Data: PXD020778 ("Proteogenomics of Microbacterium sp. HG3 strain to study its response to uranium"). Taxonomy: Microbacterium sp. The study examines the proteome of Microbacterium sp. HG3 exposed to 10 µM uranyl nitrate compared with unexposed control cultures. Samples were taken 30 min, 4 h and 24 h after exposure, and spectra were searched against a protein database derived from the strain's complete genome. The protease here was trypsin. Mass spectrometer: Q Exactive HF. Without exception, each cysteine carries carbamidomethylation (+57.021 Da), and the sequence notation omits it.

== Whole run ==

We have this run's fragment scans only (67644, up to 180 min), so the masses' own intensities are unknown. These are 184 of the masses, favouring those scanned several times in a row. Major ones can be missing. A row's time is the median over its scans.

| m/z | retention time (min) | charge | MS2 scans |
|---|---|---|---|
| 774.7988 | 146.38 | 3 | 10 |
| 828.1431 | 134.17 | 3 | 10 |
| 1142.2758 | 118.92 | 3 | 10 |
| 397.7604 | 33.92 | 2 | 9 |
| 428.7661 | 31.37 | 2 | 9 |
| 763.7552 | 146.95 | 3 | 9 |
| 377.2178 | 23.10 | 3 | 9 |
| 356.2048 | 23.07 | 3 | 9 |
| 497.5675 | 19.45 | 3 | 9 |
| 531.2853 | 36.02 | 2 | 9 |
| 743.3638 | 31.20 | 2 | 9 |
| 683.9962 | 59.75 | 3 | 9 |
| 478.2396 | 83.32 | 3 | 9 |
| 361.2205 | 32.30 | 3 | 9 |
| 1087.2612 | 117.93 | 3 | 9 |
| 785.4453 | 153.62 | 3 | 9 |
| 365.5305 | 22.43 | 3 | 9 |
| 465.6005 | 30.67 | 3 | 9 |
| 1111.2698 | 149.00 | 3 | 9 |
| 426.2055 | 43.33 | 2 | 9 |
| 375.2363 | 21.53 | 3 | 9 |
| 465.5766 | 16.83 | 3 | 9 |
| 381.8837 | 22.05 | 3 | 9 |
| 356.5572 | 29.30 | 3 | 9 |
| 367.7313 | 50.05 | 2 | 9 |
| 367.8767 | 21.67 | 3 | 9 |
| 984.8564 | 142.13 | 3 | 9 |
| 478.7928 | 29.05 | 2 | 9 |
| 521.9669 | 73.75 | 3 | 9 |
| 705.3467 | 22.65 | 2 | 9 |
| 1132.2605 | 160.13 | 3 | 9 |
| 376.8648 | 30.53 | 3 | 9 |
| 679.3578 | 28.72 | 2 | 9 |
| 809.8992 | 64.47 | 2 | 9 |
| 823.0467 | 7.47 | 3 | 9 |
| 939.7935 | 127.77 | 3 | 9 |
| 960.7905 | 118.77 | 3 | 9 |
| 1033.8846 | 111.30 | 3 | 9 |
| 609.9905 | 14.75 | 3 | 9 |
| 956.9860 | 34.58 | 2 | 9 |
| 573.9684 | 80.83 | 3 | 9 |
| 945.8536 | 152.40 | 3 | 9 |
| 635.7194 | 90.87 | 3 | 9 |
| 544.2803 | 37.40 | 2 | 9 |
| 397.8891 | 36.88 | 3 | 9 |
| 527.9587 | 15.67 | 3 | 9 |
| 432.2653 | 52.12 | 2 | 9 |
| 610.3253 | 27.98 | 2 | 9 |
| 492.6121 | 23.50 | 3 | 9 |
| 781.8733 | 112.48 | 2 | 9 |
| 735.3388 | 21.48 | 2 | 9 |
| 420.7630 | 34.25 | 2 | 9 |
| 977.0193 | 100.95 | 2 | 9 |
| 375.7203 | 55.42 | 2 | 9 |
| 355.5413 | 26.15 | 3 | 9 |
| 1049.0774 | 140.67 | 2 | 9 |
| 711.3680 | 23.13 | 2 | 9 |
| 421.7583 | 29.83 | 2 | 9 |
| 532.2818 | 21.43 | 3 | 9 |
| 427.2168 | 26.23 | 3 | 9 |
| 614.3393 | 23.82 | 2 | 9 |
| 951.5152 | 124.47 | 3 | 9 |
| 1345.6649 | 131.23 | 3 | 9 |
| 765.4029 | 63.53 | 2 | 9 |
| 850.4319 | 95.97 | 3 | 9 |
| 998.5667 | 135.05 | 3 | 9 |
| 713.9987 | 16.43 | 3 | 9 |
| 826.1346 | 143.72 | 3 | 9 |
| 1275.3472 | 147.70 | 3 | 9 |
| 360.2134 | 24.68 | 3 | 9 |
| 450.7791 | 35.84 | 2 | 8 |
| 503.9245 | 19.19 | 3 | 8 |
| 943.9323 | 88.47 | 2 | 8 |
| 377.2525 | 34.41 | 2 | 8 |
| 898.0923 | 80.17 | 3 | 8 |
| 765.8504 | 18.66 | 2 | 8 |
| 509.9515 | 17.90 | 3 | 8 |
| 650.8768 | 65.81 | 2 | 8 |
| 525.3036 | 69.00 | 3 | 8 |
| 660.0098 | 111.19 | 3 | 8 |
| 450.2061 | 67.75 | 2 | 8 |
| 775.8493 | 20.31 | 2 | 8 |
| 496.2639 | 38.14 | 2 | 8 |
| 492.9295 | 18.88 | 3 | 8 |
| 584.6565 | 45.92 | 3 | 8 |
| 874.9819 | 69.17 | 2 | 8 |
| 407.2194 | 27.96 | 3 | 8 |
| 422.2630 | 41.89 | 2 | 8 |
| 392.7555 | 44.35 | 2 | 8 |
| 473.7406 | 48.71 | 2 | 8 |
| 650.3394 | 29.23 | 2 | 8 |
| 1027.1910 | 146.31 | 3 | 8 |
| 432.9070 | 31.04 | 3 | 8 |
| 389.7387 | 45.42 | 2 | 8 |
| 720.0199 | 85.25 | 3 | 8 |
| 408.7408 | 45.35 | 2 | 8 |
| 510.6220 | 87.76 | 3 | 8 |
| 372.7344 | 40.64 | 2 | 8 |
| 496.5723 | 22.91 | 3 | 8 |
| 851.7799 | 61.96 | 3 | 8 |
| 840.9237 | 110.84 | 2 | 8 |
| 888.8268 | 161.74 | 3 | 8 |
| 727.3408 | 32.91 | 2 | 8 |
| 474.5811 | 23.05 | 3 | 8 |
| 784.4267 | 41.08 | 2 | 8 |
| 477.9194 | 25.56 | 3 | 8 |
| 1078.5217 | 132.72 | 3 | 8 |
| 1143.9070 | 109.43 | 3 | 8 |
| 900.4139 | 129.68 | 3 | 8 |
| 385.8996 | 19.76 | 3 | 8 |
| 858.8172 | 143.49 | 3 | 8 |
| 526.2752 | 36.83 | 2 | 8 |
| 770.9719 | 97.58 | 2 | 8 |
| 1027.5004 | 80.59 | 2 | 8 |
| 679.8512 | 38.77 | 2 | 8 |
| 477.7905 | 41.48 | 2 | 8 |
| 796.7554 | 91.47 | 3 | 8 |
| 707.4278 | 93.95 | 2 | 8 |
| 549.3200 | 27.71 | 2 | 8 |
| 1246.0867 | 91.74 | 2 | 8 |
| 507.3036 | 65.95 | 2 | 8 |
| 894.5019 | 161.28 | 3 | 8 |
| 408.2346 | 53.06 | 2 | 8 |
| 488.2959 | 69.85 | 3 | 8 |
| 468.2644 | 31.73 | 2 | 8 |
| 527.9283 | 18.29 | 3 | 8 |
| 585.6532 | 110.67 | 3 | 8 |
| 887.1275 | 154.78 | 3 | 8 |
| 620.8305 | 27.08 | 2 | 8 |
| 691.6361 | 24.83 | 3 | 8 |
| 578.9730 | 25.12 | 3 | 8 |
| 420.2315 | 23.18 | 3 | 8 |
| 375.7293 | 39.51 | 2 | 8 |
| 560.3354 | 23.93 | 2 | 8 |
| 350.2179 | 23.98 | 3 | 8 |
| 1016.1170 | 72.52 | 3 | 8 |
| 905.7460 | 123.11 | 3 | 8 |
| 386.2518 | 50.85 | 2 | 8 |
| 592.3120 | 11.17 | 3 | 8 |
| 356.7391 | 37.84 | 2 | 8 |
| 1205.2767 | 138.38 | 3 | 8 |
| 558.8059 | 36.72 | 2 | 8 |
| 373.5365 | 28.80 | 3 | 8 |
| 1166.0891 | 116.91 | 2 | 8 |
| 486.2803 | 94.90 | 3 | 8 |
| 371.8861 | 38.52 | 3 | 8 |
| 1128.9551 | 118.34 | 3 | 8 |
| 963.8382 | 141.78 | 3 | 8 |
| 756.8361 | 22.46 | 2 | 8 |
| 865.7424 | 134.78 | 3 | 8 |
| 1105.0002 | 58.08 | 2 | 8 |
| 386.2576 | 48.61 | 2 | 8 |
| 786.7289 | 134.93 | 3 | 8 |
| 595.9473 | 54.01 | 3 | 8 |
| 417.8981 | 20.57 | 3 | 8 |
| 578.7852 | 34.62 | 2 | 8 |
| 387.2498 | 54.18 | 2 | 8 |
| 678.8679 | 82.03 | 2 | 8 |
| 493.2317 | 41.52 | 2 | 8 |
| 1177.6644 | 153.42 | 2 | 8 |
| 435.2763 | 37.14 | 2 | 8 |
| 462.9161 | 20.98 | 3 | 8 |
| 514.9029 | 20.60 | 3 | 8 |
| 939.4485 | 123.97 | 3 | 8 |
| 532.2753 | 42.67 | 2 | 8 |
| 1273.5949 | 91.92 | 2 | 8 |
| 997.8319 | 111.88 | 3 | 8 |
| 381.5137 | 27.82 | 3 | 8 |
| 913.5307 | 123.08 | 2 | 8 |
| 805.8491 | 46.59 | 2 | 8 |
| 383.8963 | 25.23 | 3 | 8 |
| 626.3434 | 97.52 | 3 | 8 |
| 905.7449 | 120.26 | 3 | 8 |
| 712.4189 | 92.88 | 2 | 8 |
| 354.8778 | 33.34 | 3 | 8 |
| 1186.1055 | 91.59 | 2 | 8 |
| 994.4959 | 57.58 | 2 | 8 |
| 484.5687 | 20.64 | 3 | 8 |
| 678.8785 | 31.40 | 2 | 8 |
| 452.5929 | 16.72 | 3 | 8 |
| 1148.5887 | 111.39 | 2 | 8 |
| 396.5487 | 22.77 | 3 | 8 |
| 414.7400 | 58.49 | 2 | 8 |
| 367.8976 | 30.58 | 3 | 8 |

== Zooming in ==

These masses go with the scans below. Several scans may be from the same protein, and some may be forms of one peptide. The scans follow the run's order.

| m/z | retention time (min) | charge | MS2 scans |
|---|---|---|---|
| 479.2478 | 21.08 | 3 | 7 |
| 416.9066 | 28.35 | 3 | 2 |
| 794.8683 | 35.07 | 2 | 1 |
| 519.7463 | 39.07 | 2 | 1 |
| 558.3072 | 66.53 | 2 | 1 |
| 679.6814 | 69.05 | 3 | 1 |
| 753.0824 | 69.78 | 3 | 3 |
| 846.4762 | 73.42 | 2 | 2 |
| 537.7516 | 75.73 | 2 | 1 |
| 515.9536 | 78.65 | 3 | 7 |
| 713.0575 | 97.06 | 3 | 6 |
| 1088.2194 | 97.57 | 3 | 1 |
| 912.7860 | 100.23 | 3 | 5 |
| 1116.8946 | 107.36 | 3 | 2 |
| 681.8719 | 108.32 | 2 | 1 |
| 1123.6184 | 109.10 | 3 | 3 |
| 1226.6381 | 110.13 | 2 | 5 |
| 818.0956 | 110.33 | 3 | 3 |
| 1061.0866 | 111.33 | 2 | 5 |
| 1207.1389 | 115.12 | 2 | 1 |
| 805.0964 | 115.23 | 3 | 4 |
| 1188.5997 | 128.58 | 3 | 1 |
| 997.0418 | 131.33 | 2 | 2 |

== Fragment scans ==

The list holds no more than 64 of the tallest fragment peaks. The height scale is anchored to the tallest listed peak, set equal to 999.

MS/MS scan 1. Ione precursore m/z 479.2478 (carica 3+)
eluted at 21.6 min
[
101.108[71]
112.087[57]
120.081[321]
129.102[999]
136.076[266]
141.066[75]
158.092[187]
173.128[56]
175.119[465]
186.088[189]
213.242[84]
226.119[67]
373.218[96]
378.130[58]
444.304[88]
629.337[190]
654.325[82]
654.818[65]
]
Marked peaks: 175.119 = y1, 444.304 = y3, 373.218 = y6++, 654.325 = y11++, 158.092 = y1-NH3, 629.337 = y5-NH3, 226.119 = b2-NH3, 101.108 = a1, 186.088 = internal-NA, 378.130 = internal-DFD, 112.087 = Imm-R-NH3, 120.081 = Imm-F
Sequence: KNADFDVSDRIR (very likely)

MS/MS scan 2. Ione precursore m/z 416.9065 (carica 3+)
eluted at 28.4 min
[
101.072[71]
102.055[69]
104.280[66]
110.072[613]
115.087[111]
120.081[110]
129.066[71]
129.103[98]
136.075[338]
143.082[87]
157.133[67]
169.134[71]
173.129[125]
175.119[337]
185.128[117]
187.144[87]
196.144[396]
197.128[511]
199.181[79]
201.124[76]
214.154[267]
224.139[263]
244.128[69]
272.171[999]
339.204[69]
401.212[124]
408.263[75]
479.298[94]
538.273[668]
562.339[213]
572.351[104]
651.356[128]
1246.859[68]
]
Marked peaks: 175.119 = y1, 272.171 = y2, 401.212 = y3, 538.273 = y4, 651.356 = y5, 224.139 = b2-H2O, 408.263 = b4-H2O, 479.298 = b5-H2O, 101.072 = a1, 214.154 = a2, 115.087 = internal-AA-CO, 143.082 = internal-AA, 157.133 = internal-IA-CO, 185.128 = internal-IA, 244.128 = internal-AAT, 102.055 = Imm-E, 110.072 = Imm-H
Sequence: QLIAATIHEPR (near certain)
Source protein: ABC transporter ATP-binding protein (MLI01_09770, A0A4Y4B5X5, Microbacterium maritypicum)

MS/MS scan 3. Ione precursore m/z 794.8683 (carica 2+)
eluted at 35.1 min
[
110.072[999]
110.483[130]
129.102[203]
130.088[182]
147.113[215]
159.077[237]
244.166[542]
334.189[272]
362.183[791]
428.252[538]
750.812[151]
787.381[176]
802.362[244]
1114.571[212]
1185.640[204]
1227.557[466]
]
Marked peaks: 147.113 = y1, 802.362 = y8, 1227.557 = y12, 362.183 = b3, 787.381 = b7, 129.102 = y1-H2O, 130.088 = y1-NH3, 334.189 = a3, 110.072 = Imm-H
Sequence: [Gln->pyro-Glu]-QLHPDVNPGDDAAEK (toss-up)

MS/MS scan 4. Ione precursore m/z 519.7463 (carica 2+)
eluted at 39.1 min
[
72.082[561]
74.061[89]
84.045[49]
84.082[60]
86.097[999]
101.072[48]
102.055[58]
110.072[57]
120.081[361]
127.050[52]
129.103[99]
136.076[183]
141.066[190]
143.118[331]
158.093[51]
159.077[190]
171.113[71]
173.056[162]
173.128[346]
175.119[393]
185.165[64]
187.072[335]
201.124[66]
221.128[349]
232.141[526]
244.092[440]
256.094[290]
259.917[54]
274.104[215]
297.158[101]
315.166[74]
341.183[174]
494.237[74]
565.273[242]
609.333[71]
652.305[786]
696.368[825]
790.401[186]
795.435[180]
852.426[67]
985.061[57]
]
Marked peaks: 175.119 = y1, 232.141 = y2, 494.237 = y4, 565.273 = y5, 652.305 = y6, 852.426 = y8, 187.072 = b2, 274.104 = b3, 158.093 = y1-NH3, 256.094 = b3-H2O, 159.077 = a2, 173.056 = internal-DG, 173.128 = internal-SL-CO, 201.124 = internal-SL, 86.097 = Imm-L/I, 120.081 = Imm-F
Sequence: ADSLSAFDGR (near certain)

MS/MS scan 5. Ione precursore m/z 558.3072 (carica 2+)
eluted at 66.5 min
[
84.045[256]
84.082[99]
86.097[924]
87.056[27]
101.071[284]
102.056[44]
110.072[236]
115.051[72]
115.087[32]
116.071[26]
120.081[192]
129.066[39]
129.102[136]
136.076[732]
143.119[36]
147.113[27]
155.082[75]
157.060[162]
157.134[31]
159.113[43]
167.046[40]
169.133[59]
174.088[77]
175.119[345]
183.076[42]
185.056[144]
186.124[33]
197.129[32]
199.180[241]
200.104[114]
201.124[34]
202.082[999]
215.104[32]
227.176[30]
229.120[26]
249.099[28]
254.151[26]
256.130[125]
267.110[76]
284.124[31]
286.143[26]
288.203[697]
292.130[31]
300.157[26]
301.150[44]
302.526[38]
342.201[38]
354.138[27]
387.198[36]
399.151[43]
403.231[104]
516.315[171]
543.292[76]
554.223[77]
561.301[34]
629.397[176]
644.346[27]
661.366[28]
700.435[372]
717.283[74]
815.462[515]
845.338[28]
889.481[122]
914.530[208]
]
Marked peaks: 175.119 = y1, 288.203 = y2, 403.231 = y3, 516.315 = y4, 629.397 = y5, 700.435 = y6, 815.462 = y7, 914.530 = y8, 202.082 = b2, 301.150 = b3, 185.056 = b2-NH3, 284.124 = b3-NH3, 399.151 = b4-NH3, 174.088 = a2, 199.180 = internal-LI-CO, 201.124 = internal-ID-CO, 215.104 = internal-VD, 227.176 = internal-LI, 229.120 = internal-ID, 300.157 = internal-DAL, 342.201 = internal-LID, 86.097 = Imm-L/I, 87.056 = Imm-N
Sequence: SNVDALIDLR (near certain)

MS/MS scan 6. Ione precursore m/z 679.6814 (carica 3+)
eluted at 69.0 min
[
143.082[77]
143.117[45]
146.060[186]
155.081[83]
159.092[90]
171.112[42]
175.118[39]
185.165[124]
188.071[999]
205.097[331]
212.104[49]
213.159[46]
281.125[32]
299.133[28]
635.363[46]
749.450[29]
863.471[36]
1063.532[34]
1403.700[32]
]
Marked peaks: 205.097 = y1, 213.159 = b2, 635.363 = b6, 863.471 = b8, 1063.532 = b10, 1403.700 = b13-H2O, 185.165 = a2, 212.104 = internal-PGG, 299.133 = internal-PGGS, 159.092 = Imm-W
Sequence: LVVDHALDAETKEPGGSIW (very likely)

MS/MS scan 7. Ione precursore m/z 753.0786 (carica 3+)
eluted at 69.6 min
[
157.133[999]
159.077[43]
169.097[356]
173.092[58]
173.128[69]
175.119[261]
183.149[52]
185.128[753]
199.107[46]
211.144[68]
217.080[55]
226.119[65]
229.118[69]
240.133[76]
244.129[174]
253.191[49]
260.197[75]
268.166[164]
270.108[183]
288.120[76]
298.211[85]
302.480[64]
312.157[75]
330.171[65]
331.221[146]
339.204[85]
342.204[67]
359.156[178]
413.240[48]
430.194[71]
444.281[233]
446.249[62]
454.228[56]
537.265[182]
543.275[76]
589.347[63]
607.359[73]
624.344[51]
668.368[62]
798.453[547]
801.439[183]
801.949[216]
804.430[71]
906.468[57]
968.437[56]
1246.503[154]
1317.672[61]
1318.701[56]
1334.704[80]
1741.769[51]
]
Marked peaks: 175.119 = y1, 331.221 = y2, 798.453 = y6, 1334.704 = y12, 801.439 = y15++, 185.128 = b2, 298.211 = b3, 413.240 = b4, 1317.672 = y12-NH3, 157.133 = a2, 169.097 = internal-AP, 173.092 = internal-TA, 183.149 = internal-PL-CO, 211.144 = internal-PL, 217.080 = internal-DT, 226.119 = internal-PQ, 229.118 = internal-LD, 240.133 = internal-AAP, 244.129 = internal-TAA, 268.166 = internal-PAV, 270.108 = internal-GPD, 288.120 = internal-DTA, 339.204 = internal-LPQ, 342.204 = internal-LLD, 359.156 = internal-DTAA, 454.228 = internal-DLPQ, 537.265 = internal-PLGGPD
Sequence: ALLDTAAPAVPLGGPDLPQERR (very likely)

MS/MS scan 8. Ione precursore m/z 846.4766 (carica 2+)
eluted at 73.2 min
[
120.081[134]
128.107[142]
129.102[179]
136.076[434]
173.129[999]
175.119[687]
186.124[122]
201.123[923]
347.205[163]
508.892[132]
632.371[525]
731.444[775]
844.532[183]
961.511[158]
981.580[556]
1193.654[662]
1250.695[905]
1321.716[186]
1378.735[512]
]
Marked peaks: 175.119 = y1, 347.205 = y3, 632.371 = y6, 731.444 = y7, 844.532 = y8, 981.580 = y9, 1193.654 = y11, 1250.695 = y12, 1321.716 = y13, 1378.735 = y14, 201.123 = b2, 961.511 = b10, 173.129 = a2
Sequence: SILGAGPDHLVATITAR (near certain)

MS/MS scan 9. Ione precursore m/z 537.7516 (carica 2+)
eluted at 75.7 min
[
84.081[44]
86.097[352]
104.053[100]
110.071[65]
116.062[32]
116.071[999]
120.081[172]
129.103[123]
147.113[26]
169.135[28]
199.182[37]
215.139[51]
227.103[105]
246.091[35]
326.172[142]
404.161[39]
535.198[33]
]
Marked peaks: 116.071 = y1, 215.139 = y2, 404.161 = b4, 535.198 = b5, 227.103 = internal-PE, 246.091 = internal-MN, 326.172 = internal-PEV, 104.053 = Imm-M
Sequence: SAMNMPEVVP (very likely)

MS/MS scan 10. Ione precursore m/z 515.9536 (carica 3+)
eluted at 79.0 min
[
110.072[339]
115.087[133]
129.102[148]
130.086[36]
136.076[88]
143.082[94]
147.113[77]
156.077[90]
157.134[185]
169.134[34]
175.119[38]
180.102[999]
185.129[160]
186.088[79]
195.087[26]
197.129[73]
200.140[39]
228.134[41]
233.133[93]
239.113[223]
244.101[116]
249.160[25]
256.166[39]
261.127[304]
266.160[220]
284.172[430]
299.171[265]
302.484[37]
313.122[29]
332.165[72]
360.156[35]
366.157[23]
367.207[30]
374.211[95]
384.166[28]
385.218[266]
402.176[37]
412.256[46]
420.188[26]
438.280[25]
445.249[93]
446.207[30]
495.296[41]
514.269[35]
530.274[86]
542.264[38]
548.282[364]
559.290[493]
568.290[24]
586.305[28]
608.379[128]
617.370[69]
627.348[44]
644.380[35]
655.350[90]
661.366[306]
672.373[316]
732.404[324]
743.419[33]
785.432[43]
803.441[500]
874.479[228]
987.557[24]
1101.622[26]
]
Marked peaks: 147.113 = y1, 284.172 = y2, 385.218 = y3, 548.282 = y4, 661.366 = y5, 732.404 = y6, 803.441 = y7, 874.479 = y8, 987.557 = y9, 261.127 = b2, 374.211 = b3, 445.249 = b4, 559.290 = b5, 672.373 = b6, 743.419 = b7, 129.102 = y1-H2O, 130.086 = y1-NH3, 266.160 = y2-H2O, 367.207 = y3-H2O, 530.274 = y4-H2O, 785.432 = y7-H2O, 197.129 = b2-CH4SO, 542.264 = b5-NH3, 608.379 = b6-CH4SO, 655.350 = b6-NH3, 233.133 = a2, 644.380 = a6, 115.087 = internal-AA-CO, 143.082 = internal-AA, 157.134 = internal-LA-CO, 185.129 = internal-LA, 186.088 = internal-AN, 200.140 = internal-NL-CO, 228.134 = internal-NL, 239.113 = internal-TH, 256.166 = internal-LAA, 299.171 = internal-LAN, 332.165 = internal-M[Oxidation]LA, 384.166 = internal-YTH-H2O, 402.176 = internal-YTH, 412.256 = internal-LANL, 446.207 = internal-M[Oxidation]LAN, 110.072 = Imm-H, 136.076 = Imm-Y
Sequence: LM[Oxidation]LANLAAALYTHK (near certain)
Source protein: Large ribosomal subunit protein bL17 (rplQ, A0A4Y4B5E9, Microbacterium maritypicum)

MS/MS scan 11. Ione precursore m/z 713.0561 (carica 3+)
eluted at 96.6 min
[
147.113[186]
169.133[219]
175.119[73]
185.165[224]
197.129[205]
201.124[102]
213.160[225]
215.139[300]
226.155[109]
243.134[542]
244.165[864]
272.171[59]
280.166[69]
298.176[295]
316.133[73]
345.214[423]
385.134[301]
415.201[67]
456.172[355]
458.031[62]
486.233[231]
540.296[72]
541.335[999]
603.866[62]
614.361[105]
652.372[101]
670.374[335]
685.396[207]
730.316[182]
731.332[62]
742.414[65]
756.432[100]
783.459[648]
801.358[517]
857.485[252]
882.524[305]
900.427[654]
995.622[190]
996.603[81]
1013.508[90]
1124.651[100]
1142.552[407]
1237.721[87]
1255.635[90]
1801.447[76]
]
Marked peaks: 147.113 = y1, 244.165 = y2, 345.214 = y3, 541.335 = y5, 670.374 = y6, 783.459 = y7, 882.524 = y8, 995.622 = y9, 1124.651 = y10, 1237.721 = y11, 415.201 = b4, 486.233 = b5, 730.316 = b7, 801.358 = b8, 900.427 = b9, 1013.508 = b10, 1142.552 = b11, 1255.635 = b12, 226.155 = y2-H2O, 652.372 = y6-H2O, 169.133 = internal-PV-CO, 185.165 = internal-VI-CO, 197.129 = internal-PV, 201.124 = internal-VT, 213.160 = internal-VI, 215.139 = internal-IE-CO, 243.134 = internal-IE, 280.166 = internal-PVT-H2O, 298.176 = internal-PVT, 316.133 = internal-APM[Oxidation]
Sequence: KGDNAPM[Oxidation]AVIELVLEPVTPK (near certain)
Source protein: Large ribosomal subunit protein bL17 (rplQ, A0A4Y4B5E9, Microbacterium maritypicum)

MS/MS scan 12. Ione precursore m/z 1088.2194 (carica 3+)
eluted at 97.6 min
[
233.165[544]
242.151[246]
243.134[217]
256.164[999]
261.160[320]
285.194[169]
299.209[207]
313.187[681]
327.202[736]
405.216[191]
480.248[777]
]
Marked peaks: 480.248 = y4, 256.164 = b3, 327.202 = b4, 405.216 = y3-H2O, 299.209 = a4, 233.165 = internal-IF-CO, 242.151 = internal-AAV, 261.160 = internal-IF, 313.187 = internal-AAAV
Sequence: IAAAVGDTGIDVLANNAGGIFGDRTPTVDGFEK via the M+1 peak (toss-up)

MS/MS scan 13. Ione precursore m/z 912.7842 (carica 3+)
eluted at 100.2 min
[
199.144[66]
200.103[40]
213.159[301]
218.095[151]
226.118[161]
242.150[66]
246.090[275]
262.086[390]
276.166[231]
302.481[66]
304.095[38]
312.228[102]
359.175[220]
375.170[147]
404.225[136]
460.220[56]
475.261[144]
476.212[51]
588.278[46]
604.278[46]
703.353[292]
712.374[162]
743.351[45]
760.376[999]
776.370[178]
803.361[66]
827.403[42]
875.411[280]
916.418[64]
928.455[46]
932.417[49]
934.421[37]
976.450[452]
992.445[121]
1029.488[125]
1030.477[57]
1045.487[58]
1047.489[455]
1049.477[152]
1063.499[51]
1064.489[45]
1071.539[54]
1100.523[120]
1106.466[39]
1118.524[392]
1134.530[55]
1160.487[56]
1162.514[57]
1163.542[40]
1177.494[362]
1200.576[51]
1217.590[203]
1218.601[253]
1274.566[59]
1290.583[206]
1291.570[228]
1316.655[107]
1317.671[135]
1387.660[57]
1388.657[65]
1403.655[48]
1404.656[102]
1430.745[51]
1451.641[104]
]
Marked peaks: none
Sequence: not identified

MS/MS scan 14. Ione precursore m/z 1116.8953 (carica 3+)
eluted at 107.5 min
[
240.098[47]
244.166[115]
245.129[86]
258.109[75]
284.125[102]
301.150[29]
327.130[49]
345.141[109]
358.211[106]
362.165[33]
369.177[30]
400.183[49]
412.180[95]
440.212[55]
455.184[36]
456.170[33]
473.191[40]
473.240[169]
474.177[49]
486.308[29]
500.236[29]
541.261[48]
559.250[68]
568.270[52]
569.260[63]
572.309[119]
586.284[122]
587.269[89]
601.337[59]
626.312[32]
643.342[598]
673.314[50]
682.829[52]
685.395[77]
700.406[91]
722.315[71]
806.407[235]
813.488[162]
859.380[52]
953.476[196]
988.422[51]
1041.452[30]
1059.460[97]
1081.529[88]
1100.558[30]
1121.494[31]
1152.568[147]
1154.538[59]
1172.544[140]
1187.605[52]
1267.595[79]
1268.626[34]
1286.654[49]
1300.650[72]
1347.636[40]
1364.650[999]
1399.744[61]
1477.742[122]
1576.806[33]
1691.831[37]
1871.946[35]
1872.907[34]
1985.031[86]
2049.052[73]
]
Marked peaks: 244.166 = y2, 358.211 = y3, 643.342 = y6, 806.407 = y7, 953.476 = y8, 1081.529 = y9, 1152.568 = y10, 1267.595 = y11, 1364.650 = y12, 682.829 = y12++, 1477.742 = y13, 1576.806 = y14, 1691.831 = y15, 2049.052 = y18, 345.141 = b4, 586.284 = b6, 673.314 = b7, 859.380 = b9, 988.422 = b10, 1059.460 = b11, 1172.544 = b12, 1300.650 = b13, 1871.946 = b18, 1985.031 = b19, 626.312 = y6-NH3, 1347.636 = y12-NH3, 327.130 = b4-H2O, 455.184 = b5-H2O, 456.170 = b5-NH3, 568.270 = b6-H2O, 569.260 = b6-NH3, 1041.452 = b11-H2O, 1154.538 = b12-H2O, 240.098 = internal-EQ-H2O, 245.129 = internal-PF, 258.109 = internal-EQ, 284.125 = internal-PDA, 400.183 = internal-PSTN, 412.180 = internal-PDAQ, 473.240 = internal-PFLD, 486.308 = internal-LKPF, 559.250 = internal-PDAQF, 572.309 = internal-PFLDV, 685.395 = internal-PFLDVL, 722.315 = internal-PDAQFY
Sequence: SGAEQLSGEEALKPFLDVLPDAQFYPSTNPK (near certain)

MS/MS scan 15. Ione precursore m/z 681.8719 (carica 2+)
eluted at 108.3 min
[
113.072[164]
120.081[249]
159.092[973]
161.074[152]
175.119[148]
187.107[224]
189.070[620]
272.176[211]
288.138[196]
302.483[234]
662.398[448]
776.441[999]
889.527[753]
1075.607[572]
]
Marked peaks: 175.119 = y1, 662.398 = y6, 776.441 = y7, 889.527 = y8, 1075.607 = y9, 189.070 = b2, 288.138 = b3, 161.074 = a2, 120.081 = Imm-F, 159.092 = Imm-W
Sequence: GMVWLNGFLLGR (near certain)
Source protein: Beta-galactosidase (NMQ05_02070, A0ACD4B746, Microbacterium maritypicum)

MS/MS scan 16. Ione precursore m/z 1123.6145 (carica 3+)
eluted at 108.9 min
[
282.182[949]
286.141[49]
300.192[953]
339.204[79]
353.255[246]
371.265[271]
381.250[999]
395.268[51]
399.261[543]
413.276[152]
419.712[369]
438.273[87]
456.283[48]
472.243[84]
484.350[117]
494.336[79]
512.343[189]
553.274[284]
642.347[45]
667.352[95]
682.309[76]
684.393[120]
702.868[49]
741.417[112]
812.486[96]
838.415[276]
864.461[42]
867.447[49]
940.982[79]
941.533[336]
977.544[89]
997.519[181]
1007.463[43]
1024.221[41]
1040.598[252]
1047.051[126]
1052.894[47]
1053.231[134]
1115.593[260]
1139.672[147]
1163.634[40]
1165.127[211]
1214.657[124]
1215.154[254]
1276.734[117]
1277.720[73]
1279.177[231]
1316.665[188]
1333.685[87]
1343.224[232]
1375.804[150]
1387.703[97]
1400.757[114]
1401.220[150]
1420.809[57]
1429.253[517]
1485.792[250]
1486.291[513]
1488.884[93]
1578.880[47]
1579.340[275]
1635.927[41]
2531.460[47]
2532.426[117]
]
Marked peaks: 553.274 = y5, 682.309 = y6, 838.415 = y7, 419.712 = y7++, 1333.685 = y12, 667.352 = y12++, 702.868 = y13++, 867.447 = y16++, 940.982 = y17++, 997.519 = y18++, 1047.051 = y19++, 1115.593 = y20++, 1165.127 = y21++, 1214.657 = y22++, 1279.177 = y23++, 1343.224 = y24++, 1400.757 = y25++, 1429.253 = y26++, 1485.792 = y27++, 1052.894 = y29+++, 300.192 = b3, 399.261 = b4, 512.343 = b5, 684.393 = b7, 812.486 = b8, 941.533 = b9, 1040.598 = b10, 1139.672 = b11, 1276.734 = b12, 1375.804 = b13, 1488.884 = b14, 1635.927 = b15, 2531.460 = b24, 1007.463 = y9-NH3, 1316.665 = y12-NH3, 1387.703 = y13-NH3, 282.182 = b3-H2O, 381.250 = b4-H2O, 494.336 = b5-H2O, 371.265 = a4, 484.350 = a5, 286.141 = internal-IGD, 395.268 = internal-IAPL, 413.276 = internal-LSVI, 456.283 = internal-KEVV, 472.243 = internal-DKEV, 1053.231 = y29+++ isotope, 1215.154 = y22++ isotope, 1486.291 = y27++ isotope
Sequence: VLSVIGDKEVVHVLFSEIAPLVADREGGYTR (near certain)
Source protein: Large ribosomal subunit protein bL17 (rplQ, A0A4Y4B5E9, Microbacterium maritypicum)

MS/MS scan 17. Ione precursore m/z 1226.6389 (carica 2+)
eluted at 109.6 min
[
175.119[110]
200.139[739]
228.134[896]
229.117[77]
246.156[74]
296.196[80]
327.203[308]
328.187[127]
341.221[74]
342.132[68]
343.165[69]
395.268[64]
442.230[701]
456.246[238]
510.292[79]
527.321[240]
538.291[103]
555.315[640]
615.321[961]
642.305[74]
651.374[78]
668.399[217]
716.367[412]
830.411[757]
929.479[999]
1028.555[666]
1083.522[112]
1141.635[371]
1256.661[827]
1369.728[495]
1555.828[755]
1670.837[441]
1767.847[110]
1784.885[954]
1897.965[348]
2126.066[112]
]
Marked peaks: 175.119 = y1, 246.156 = y2, 615.321 = y7, 716.367 = y8, 830.411 = y9, 929.479 = y10, 1028.555 = y11, 1141.635 = y12, 1256.661 = y13, 1670.837 = y17, 1784.885 = y18, 1897.965 = y19, 2126.066 = y21, 228.134 = b2, 327.203 = b3, 442.230 = b4, 555.315 = b5, 668.399 = b6, 1083.522 = b10, 1767.847 = y18-NH3, 538.291 = b5-NH3, 651.374 = b6-NH3, 200.139 = a2, 527.321 = a5, 229.117 = internal-DL, 328.187 = internal-IVD, 341.221 = internal-LIN, 456.246 = internal-DLIN
Sequence: NIVDLINDGEIDIVVNTPSGGAAR (near certain)

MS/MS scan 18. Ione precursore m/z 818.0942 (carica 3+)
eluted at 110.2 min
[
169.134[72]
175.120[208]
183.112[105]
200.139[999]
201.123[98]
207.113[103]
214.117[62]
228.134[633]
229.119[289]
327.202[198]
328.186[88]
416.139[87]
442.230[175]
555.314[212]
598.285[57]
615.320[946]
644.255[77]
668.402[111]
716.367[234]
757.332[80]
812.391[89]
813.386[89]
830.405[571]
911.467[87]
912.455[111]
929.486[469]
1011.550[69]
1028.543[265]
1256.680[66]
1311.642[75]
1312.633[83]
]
Same neutral mass as scan 17, in a different charge state. Shared peaks include scan 17's b5, b6, y1, y7, y8, y9, y10 and y11.
Marked peaks: 175.120 = y1, 615.320 = y7, 716.367 = y8, 830.405 = y9, 929.486 = y10, 1028.543 = y11, 228.134 = b2, 327.202 = b3, 442.230 = b4, 555.314 = b5, 668.402 = b6, 1311.642 = b12, 812.391 = y9-H2O, 813.386 = y9-NH3, 911.467 = y10-H2O, 912.455 = y10-NH3, 200.139 = a2, 201.123 = internal-DL-CO, 214.117 = internal-VN, 229.119 = internal-DL, 328.186 = internal-IVD, 416.139 = internal-NDGE
Sequence: NIVDLINDGEIDIVVNTPSGGAAR (near certain)

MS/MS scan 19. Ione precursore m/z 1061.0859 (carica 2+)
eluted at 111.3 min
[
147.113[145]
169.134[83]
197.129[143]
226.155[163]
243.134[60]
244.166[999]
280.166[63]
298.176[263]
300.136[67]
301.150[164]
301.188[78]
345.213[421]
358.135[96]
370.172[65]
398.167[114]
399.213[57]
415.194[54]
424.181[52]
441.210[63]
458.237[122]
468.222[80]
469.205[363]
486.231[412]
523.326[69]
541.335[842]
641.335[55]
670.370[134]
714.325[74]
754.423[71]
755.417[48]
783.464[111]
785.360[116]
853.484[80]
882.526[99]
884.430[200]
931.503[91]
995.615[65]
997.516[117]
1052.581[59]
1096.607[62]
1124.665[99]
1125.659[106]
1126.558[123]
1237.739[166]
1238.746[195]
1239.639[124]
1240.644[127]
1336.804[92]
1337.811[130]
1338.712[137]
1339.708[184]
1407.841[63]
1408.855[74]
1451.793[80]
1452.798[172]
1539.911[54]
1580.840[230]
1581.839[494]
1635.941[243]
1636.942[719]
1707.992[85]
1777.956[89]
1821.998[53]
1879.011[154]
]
Compared with scan 11, the neutral mass is about 15.99 Da lighter. The peaks in common include that scan's y2, y3, y5, y7, y8, y9, y10 and y11. Moved by the same mass: scan 11's b7 to 714.325, b8 to 785.360, b9 to 884.430, b10 to 997.516, b11 to 1126.558.
Marked peaks: 147.113 = y1, 244.166 = y2, 345.213 = y3, 541.335 = y5, 783.464 = y7, 882.526 = y8, 995.615 = y9, 1124.665 = y10, 1237.739 = y11, 1336.804 = y12, 1407.841 = y13, 1635.941 = y15, 301.150 = b3, 415.194 = b4, 486.231 = b5, 714.325 = b7, 785.360 = b8, 884.430 = b9, 997.516 = b10, 1126.558 = b11, 1239.639 = b12, 1338.712 = b13, 1451.793 = b14, 1580.840 = b15, 226.155 = y2-H2O, 523.326 = y5-H2O, 398.167 = b4-NH3, 468.222 = b5-H2O, 469.205 = b5-NH3, 458.237 = a5, 1052.581 = precursor-NH3++, 169.134 = internal-PV-CO, 197.129 = internal-PV, 243.134 = internal-IE, 280.166 = internal-PVT-H2O, 298.176 = internal-PVT, 300.136 = internal-APM, 358.135 = internal-GDNA, 641.335 = internal-PMAVIE, 1125.659 = y10 isotope, 1238.746 = y11 isotope, 1240.644 = b12 isotope, 1337.811 = y12 isotope, 1339.708 = b13 isotope, 1408.855 = y13 isotope
Sequence: KGDNAPMAVIELVLEPVTPK (near certain)
Source protein: Large ribosomal subunit protein bL17 (rplQ, A0A4Y4B5E9, Microbacterium maritypicum)

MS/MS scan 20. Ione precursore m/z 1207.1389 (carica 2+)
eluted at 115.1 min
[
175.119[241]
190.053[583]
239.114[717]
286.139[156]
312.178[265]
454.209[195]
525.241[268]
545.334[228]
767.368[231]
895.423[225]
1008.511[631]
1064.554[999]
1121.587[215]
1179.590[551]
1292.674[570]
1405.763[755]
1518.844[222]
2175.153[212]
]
Marked peaks: 175.119 = y1, 545.334 = y5, 1064.554 = y9, 1179.590 = y10, 1292.674 = y11, 1405.763 = y12, 1518.844 = y13, 2175.153 = y20, 239.114 = b2, 454.209 = b5, 525.241 = b6, 767.368 = b8, 895.423 = b9, 1008.511 = b10, 1121.587 = b11
Sequence: HTSGAALEQILIDNIYEGLVTR (likely); or HTSGAAIEQILIDNIYEGLVTR (long shot)
Source protein: ABC transporter substrate-binding protein (F6W70_06190, A0AAD3ZZX5, Microbacterium maritypicum)

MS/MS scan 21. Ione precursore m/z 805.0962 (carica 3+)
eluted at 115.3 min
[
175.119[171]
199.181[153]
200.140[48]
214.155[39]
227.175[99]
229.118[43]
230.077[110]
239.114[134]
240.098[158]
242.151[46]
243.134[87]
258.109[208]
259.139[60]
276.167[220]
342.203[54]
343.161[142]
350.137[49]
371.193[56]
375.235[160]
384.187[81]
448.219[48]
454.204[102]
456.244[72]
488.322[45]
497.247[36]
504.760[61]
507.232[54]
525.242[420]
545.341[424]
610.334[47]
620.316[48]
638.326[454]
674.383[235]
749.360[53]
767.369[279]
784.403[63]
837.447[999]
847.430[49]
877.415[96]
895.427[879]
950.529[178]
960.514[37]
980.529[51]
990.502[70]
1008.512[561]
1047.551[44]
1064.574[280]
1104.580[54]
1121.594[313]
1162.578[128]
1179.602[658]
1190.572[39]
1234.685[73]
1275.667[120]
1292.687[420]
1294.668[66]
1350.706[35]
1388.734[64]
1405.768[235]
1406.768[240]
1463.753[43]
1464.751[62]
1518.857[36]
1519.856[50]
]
Marked peaks: 175.119 = y1, 276.167 = y2, 375.235 = y3, 488.322 = y4, 545.341 = y5, 674.383 = y6, 837.447 = y7, 950.529 = y8, 1064.574 = y9, 1179.602 = y10, 1292.687 = y11, 1405.768 = y12, 1518.857 = y13, 239.114 = b2, 454.204 = b5, 525.242 = b6, 638.326 = b7, 767.369 = b8, 384.187 = b8++, 895.427 = b9, 448.219 = b9++, 1008.512 = b10, 504.760 = b10++, 1121.594 = b11, 1234.685 = b12, 1463.753 = b14, 259.139 = y2-NH3, 1047.551 = y9-NH3, 1162.578 = y10-NH3, 1275.667 = y11-NH3, 1388.734 = y12-NH3, 507.232 = b6-H2O, 620.316 = b7-H2O, 749.360 = b8-H2O, 877.415 = b9-H2O, 990.502 = b10-H2O, 497.247 = a6, 610.334 = a7, 199.181 = internal-IL-CO, 214.155 = internal-QI-CO, 227.175 = internal-IL, 229.118 = internal-ID, 230.077 = internal-DN, 240.098 = internal-EQ-H2O, 242.151 = internal-QI, 243.134 = internal-LE, 258.109 = internal-EQ, 342.203 = internal-LID, 343.161 = internal-IDN, 350.137 = internal-YEG, 371.193 = internal-LEQ, 456.244 = internal-LIDN, 1406.768 = y12 isotope, 1464.751 = b14 isotope, 1519.856 = y13 isotope
Sequence: HTSGAALEQILIDNIYEGLVTR (likely); or HTSGAAIEQILIDNIYEGLVTR (long shot)
Source protein: ABC transporter substrate-binding protein (F6W70_06190, A0AAD3ZZX5, Microbacterium maritypicum)

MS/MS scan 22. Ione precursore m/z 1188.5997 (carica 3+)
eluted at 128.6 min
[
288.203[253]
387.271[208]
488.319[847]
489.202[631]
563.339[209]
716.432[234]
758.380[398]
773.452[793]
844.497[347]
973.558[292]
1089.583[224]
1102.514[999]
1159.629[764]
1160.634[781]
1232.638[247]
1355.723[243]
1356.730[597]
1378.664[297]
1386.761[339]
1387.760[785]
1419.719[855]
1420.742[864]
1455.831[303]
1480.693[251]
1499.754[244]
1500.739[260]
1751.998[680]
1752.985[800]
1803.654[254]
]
Marked peaks: 288.203 = y2, 387.271 = y3, 488.319 = y4, 716.432 = y6, 773.452 = y7, 973.558 = y9, 1159.629 = y11, 1386.761 = y14, 1160.634 = y11 isotope, 1387.760 = y14 isotope
Sequence: IM[Oxidation]TGSPTPTDADVIVPFEDTAGGLADSLGEVTVLR via the M+3 peak (toss-up)

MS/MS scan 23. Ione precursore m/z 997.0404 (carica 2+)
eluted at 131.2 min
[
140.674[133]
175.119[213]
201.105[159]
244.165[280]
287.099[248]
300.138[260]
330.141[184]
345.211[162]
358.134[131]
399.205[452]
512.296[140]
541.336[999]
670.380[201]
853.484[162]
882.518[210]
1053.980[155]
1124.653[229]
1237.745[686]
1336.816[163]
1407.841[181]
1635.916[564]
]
Against scan 19, this peptide measures about 128.09 Da lighter. Recurring here: scan 19's y3, y5, y8, y10, y11, y12, y13 and y15. Shifted by that mass: scan 19's b4 to 287.099 (b3 here), b5 to 358.134 (b4 here).
Marked peaks: 244.165 = y2, 345.211 = y3, 541.336 = y5, 670.380 = y6, 882.518 = y8, 1124.653 = y10, 1237.745 = y11, 1336.816 = y12, 1407.841 = y13, 1635.916 = y15, 287.099 = b3, 358.134 = b4, 330.141 = a4, 300.138 = internal-APM, 399.205 = internal-PMAV
Sequence: GDNAPMAVIELVLEPVTPK (near certain)
Source protein: Large ribosomal subunit protein bL17 (rplQ, A0A4Y4B5E9, Microbacterium maritypicum)

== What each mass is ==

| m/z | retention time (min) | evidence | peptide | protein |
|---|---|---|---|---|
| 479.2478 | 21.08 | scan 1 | KNADFDVSDRIR | - |
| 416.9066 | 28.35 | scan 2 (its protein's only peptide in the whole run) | QLIAATIHEPR | ABC transporter ATP-binding protein (A0A4Y4B5X5) (rests on one peptide) |
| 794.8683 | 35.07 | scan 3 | [Gln->pyro-Glu]-QLHPDVNPGDDAAEK (uncertain) | - |
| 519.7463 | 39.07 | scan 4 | ADSLSAFDGR | - |
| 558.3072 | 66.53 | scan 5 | SNVDALIDLR | - |
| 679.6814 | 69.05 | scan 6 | LVVDHALDAETKEPGGSIW | - |
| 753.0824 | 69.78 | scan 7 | ALLDTAAPAVPLGGPDLPQERR | - |
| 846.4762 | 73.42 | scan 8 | SILGAGPDHLVATITAR | - |
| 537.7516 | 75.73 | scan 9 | SAMNMPEVVP | - |
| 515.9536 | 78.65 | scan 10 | LM[Oxidation]LANLAAALYTHK | rplQ |
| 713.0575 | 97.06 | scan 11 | KGDNAPM[Oxidation]AVIELVLEPVTPK | rplQ |
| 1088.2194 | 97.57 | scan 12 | IAAAVGDTGIDVLANNAGGIFGDRTPTVDGFEK via the M+1 peak (uncertain) | - |
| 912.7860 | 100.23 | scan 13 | unassigned | - |
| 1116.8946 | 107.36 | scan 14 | SGAEQLSGEEALKPFLDVLPDAQFYPSTNPK | - |
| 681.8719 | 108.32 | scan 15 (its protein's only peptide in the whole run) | GMVWLNGFLLGR | Beta-galactosidase (A0ACD4B746) (rests on one peptide) |
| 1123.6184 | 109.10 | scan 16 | VLSVIGDKEVVHVLFSEIAPLVADREGGYTR | rplQ |
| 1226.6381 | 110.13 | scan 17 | NIVDLINDGEIDIVVNTPSGGAAR | - |
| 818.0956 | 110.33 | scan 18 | NIVDLINDGEIDIVVNTPSGGAAR | - |
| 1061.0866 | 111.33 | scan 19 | KGDNAPMAVIELVLEPVTPK | rplQ |
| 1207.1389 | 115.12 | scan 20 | HTSGAALEQILIDNIYEGLVTR (I or L uncertain) | ABC transporter substrate-binding protein (A0AAD3ZZX5) |
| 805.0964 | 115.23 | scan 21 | HTSGAALEQILIDNIYEGLVTR (I or L uncertain) | ABC transporter substrate-binding protein (A0AAD3ZZX5) |
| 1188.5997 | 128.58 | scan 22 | IM[Oxidation]TGSPTPTDADVIVPFEDTAGGLADSLGEVTVLR via the M+3 peak (uncertain) | - |
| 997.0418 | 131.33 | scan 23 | GDNAPMAVIELVLEPVTPK | rplQ |

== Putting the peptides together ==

- Scans 10, 11, 16, 19 and 23: 4 peptides of Large ribosomal subunit protein bL17 (rplQ, A0A4Y4B5E9, Microbacterium maritypicum). These scans cover residues 19-32, 66-96 and 104-123 of its 186 residues.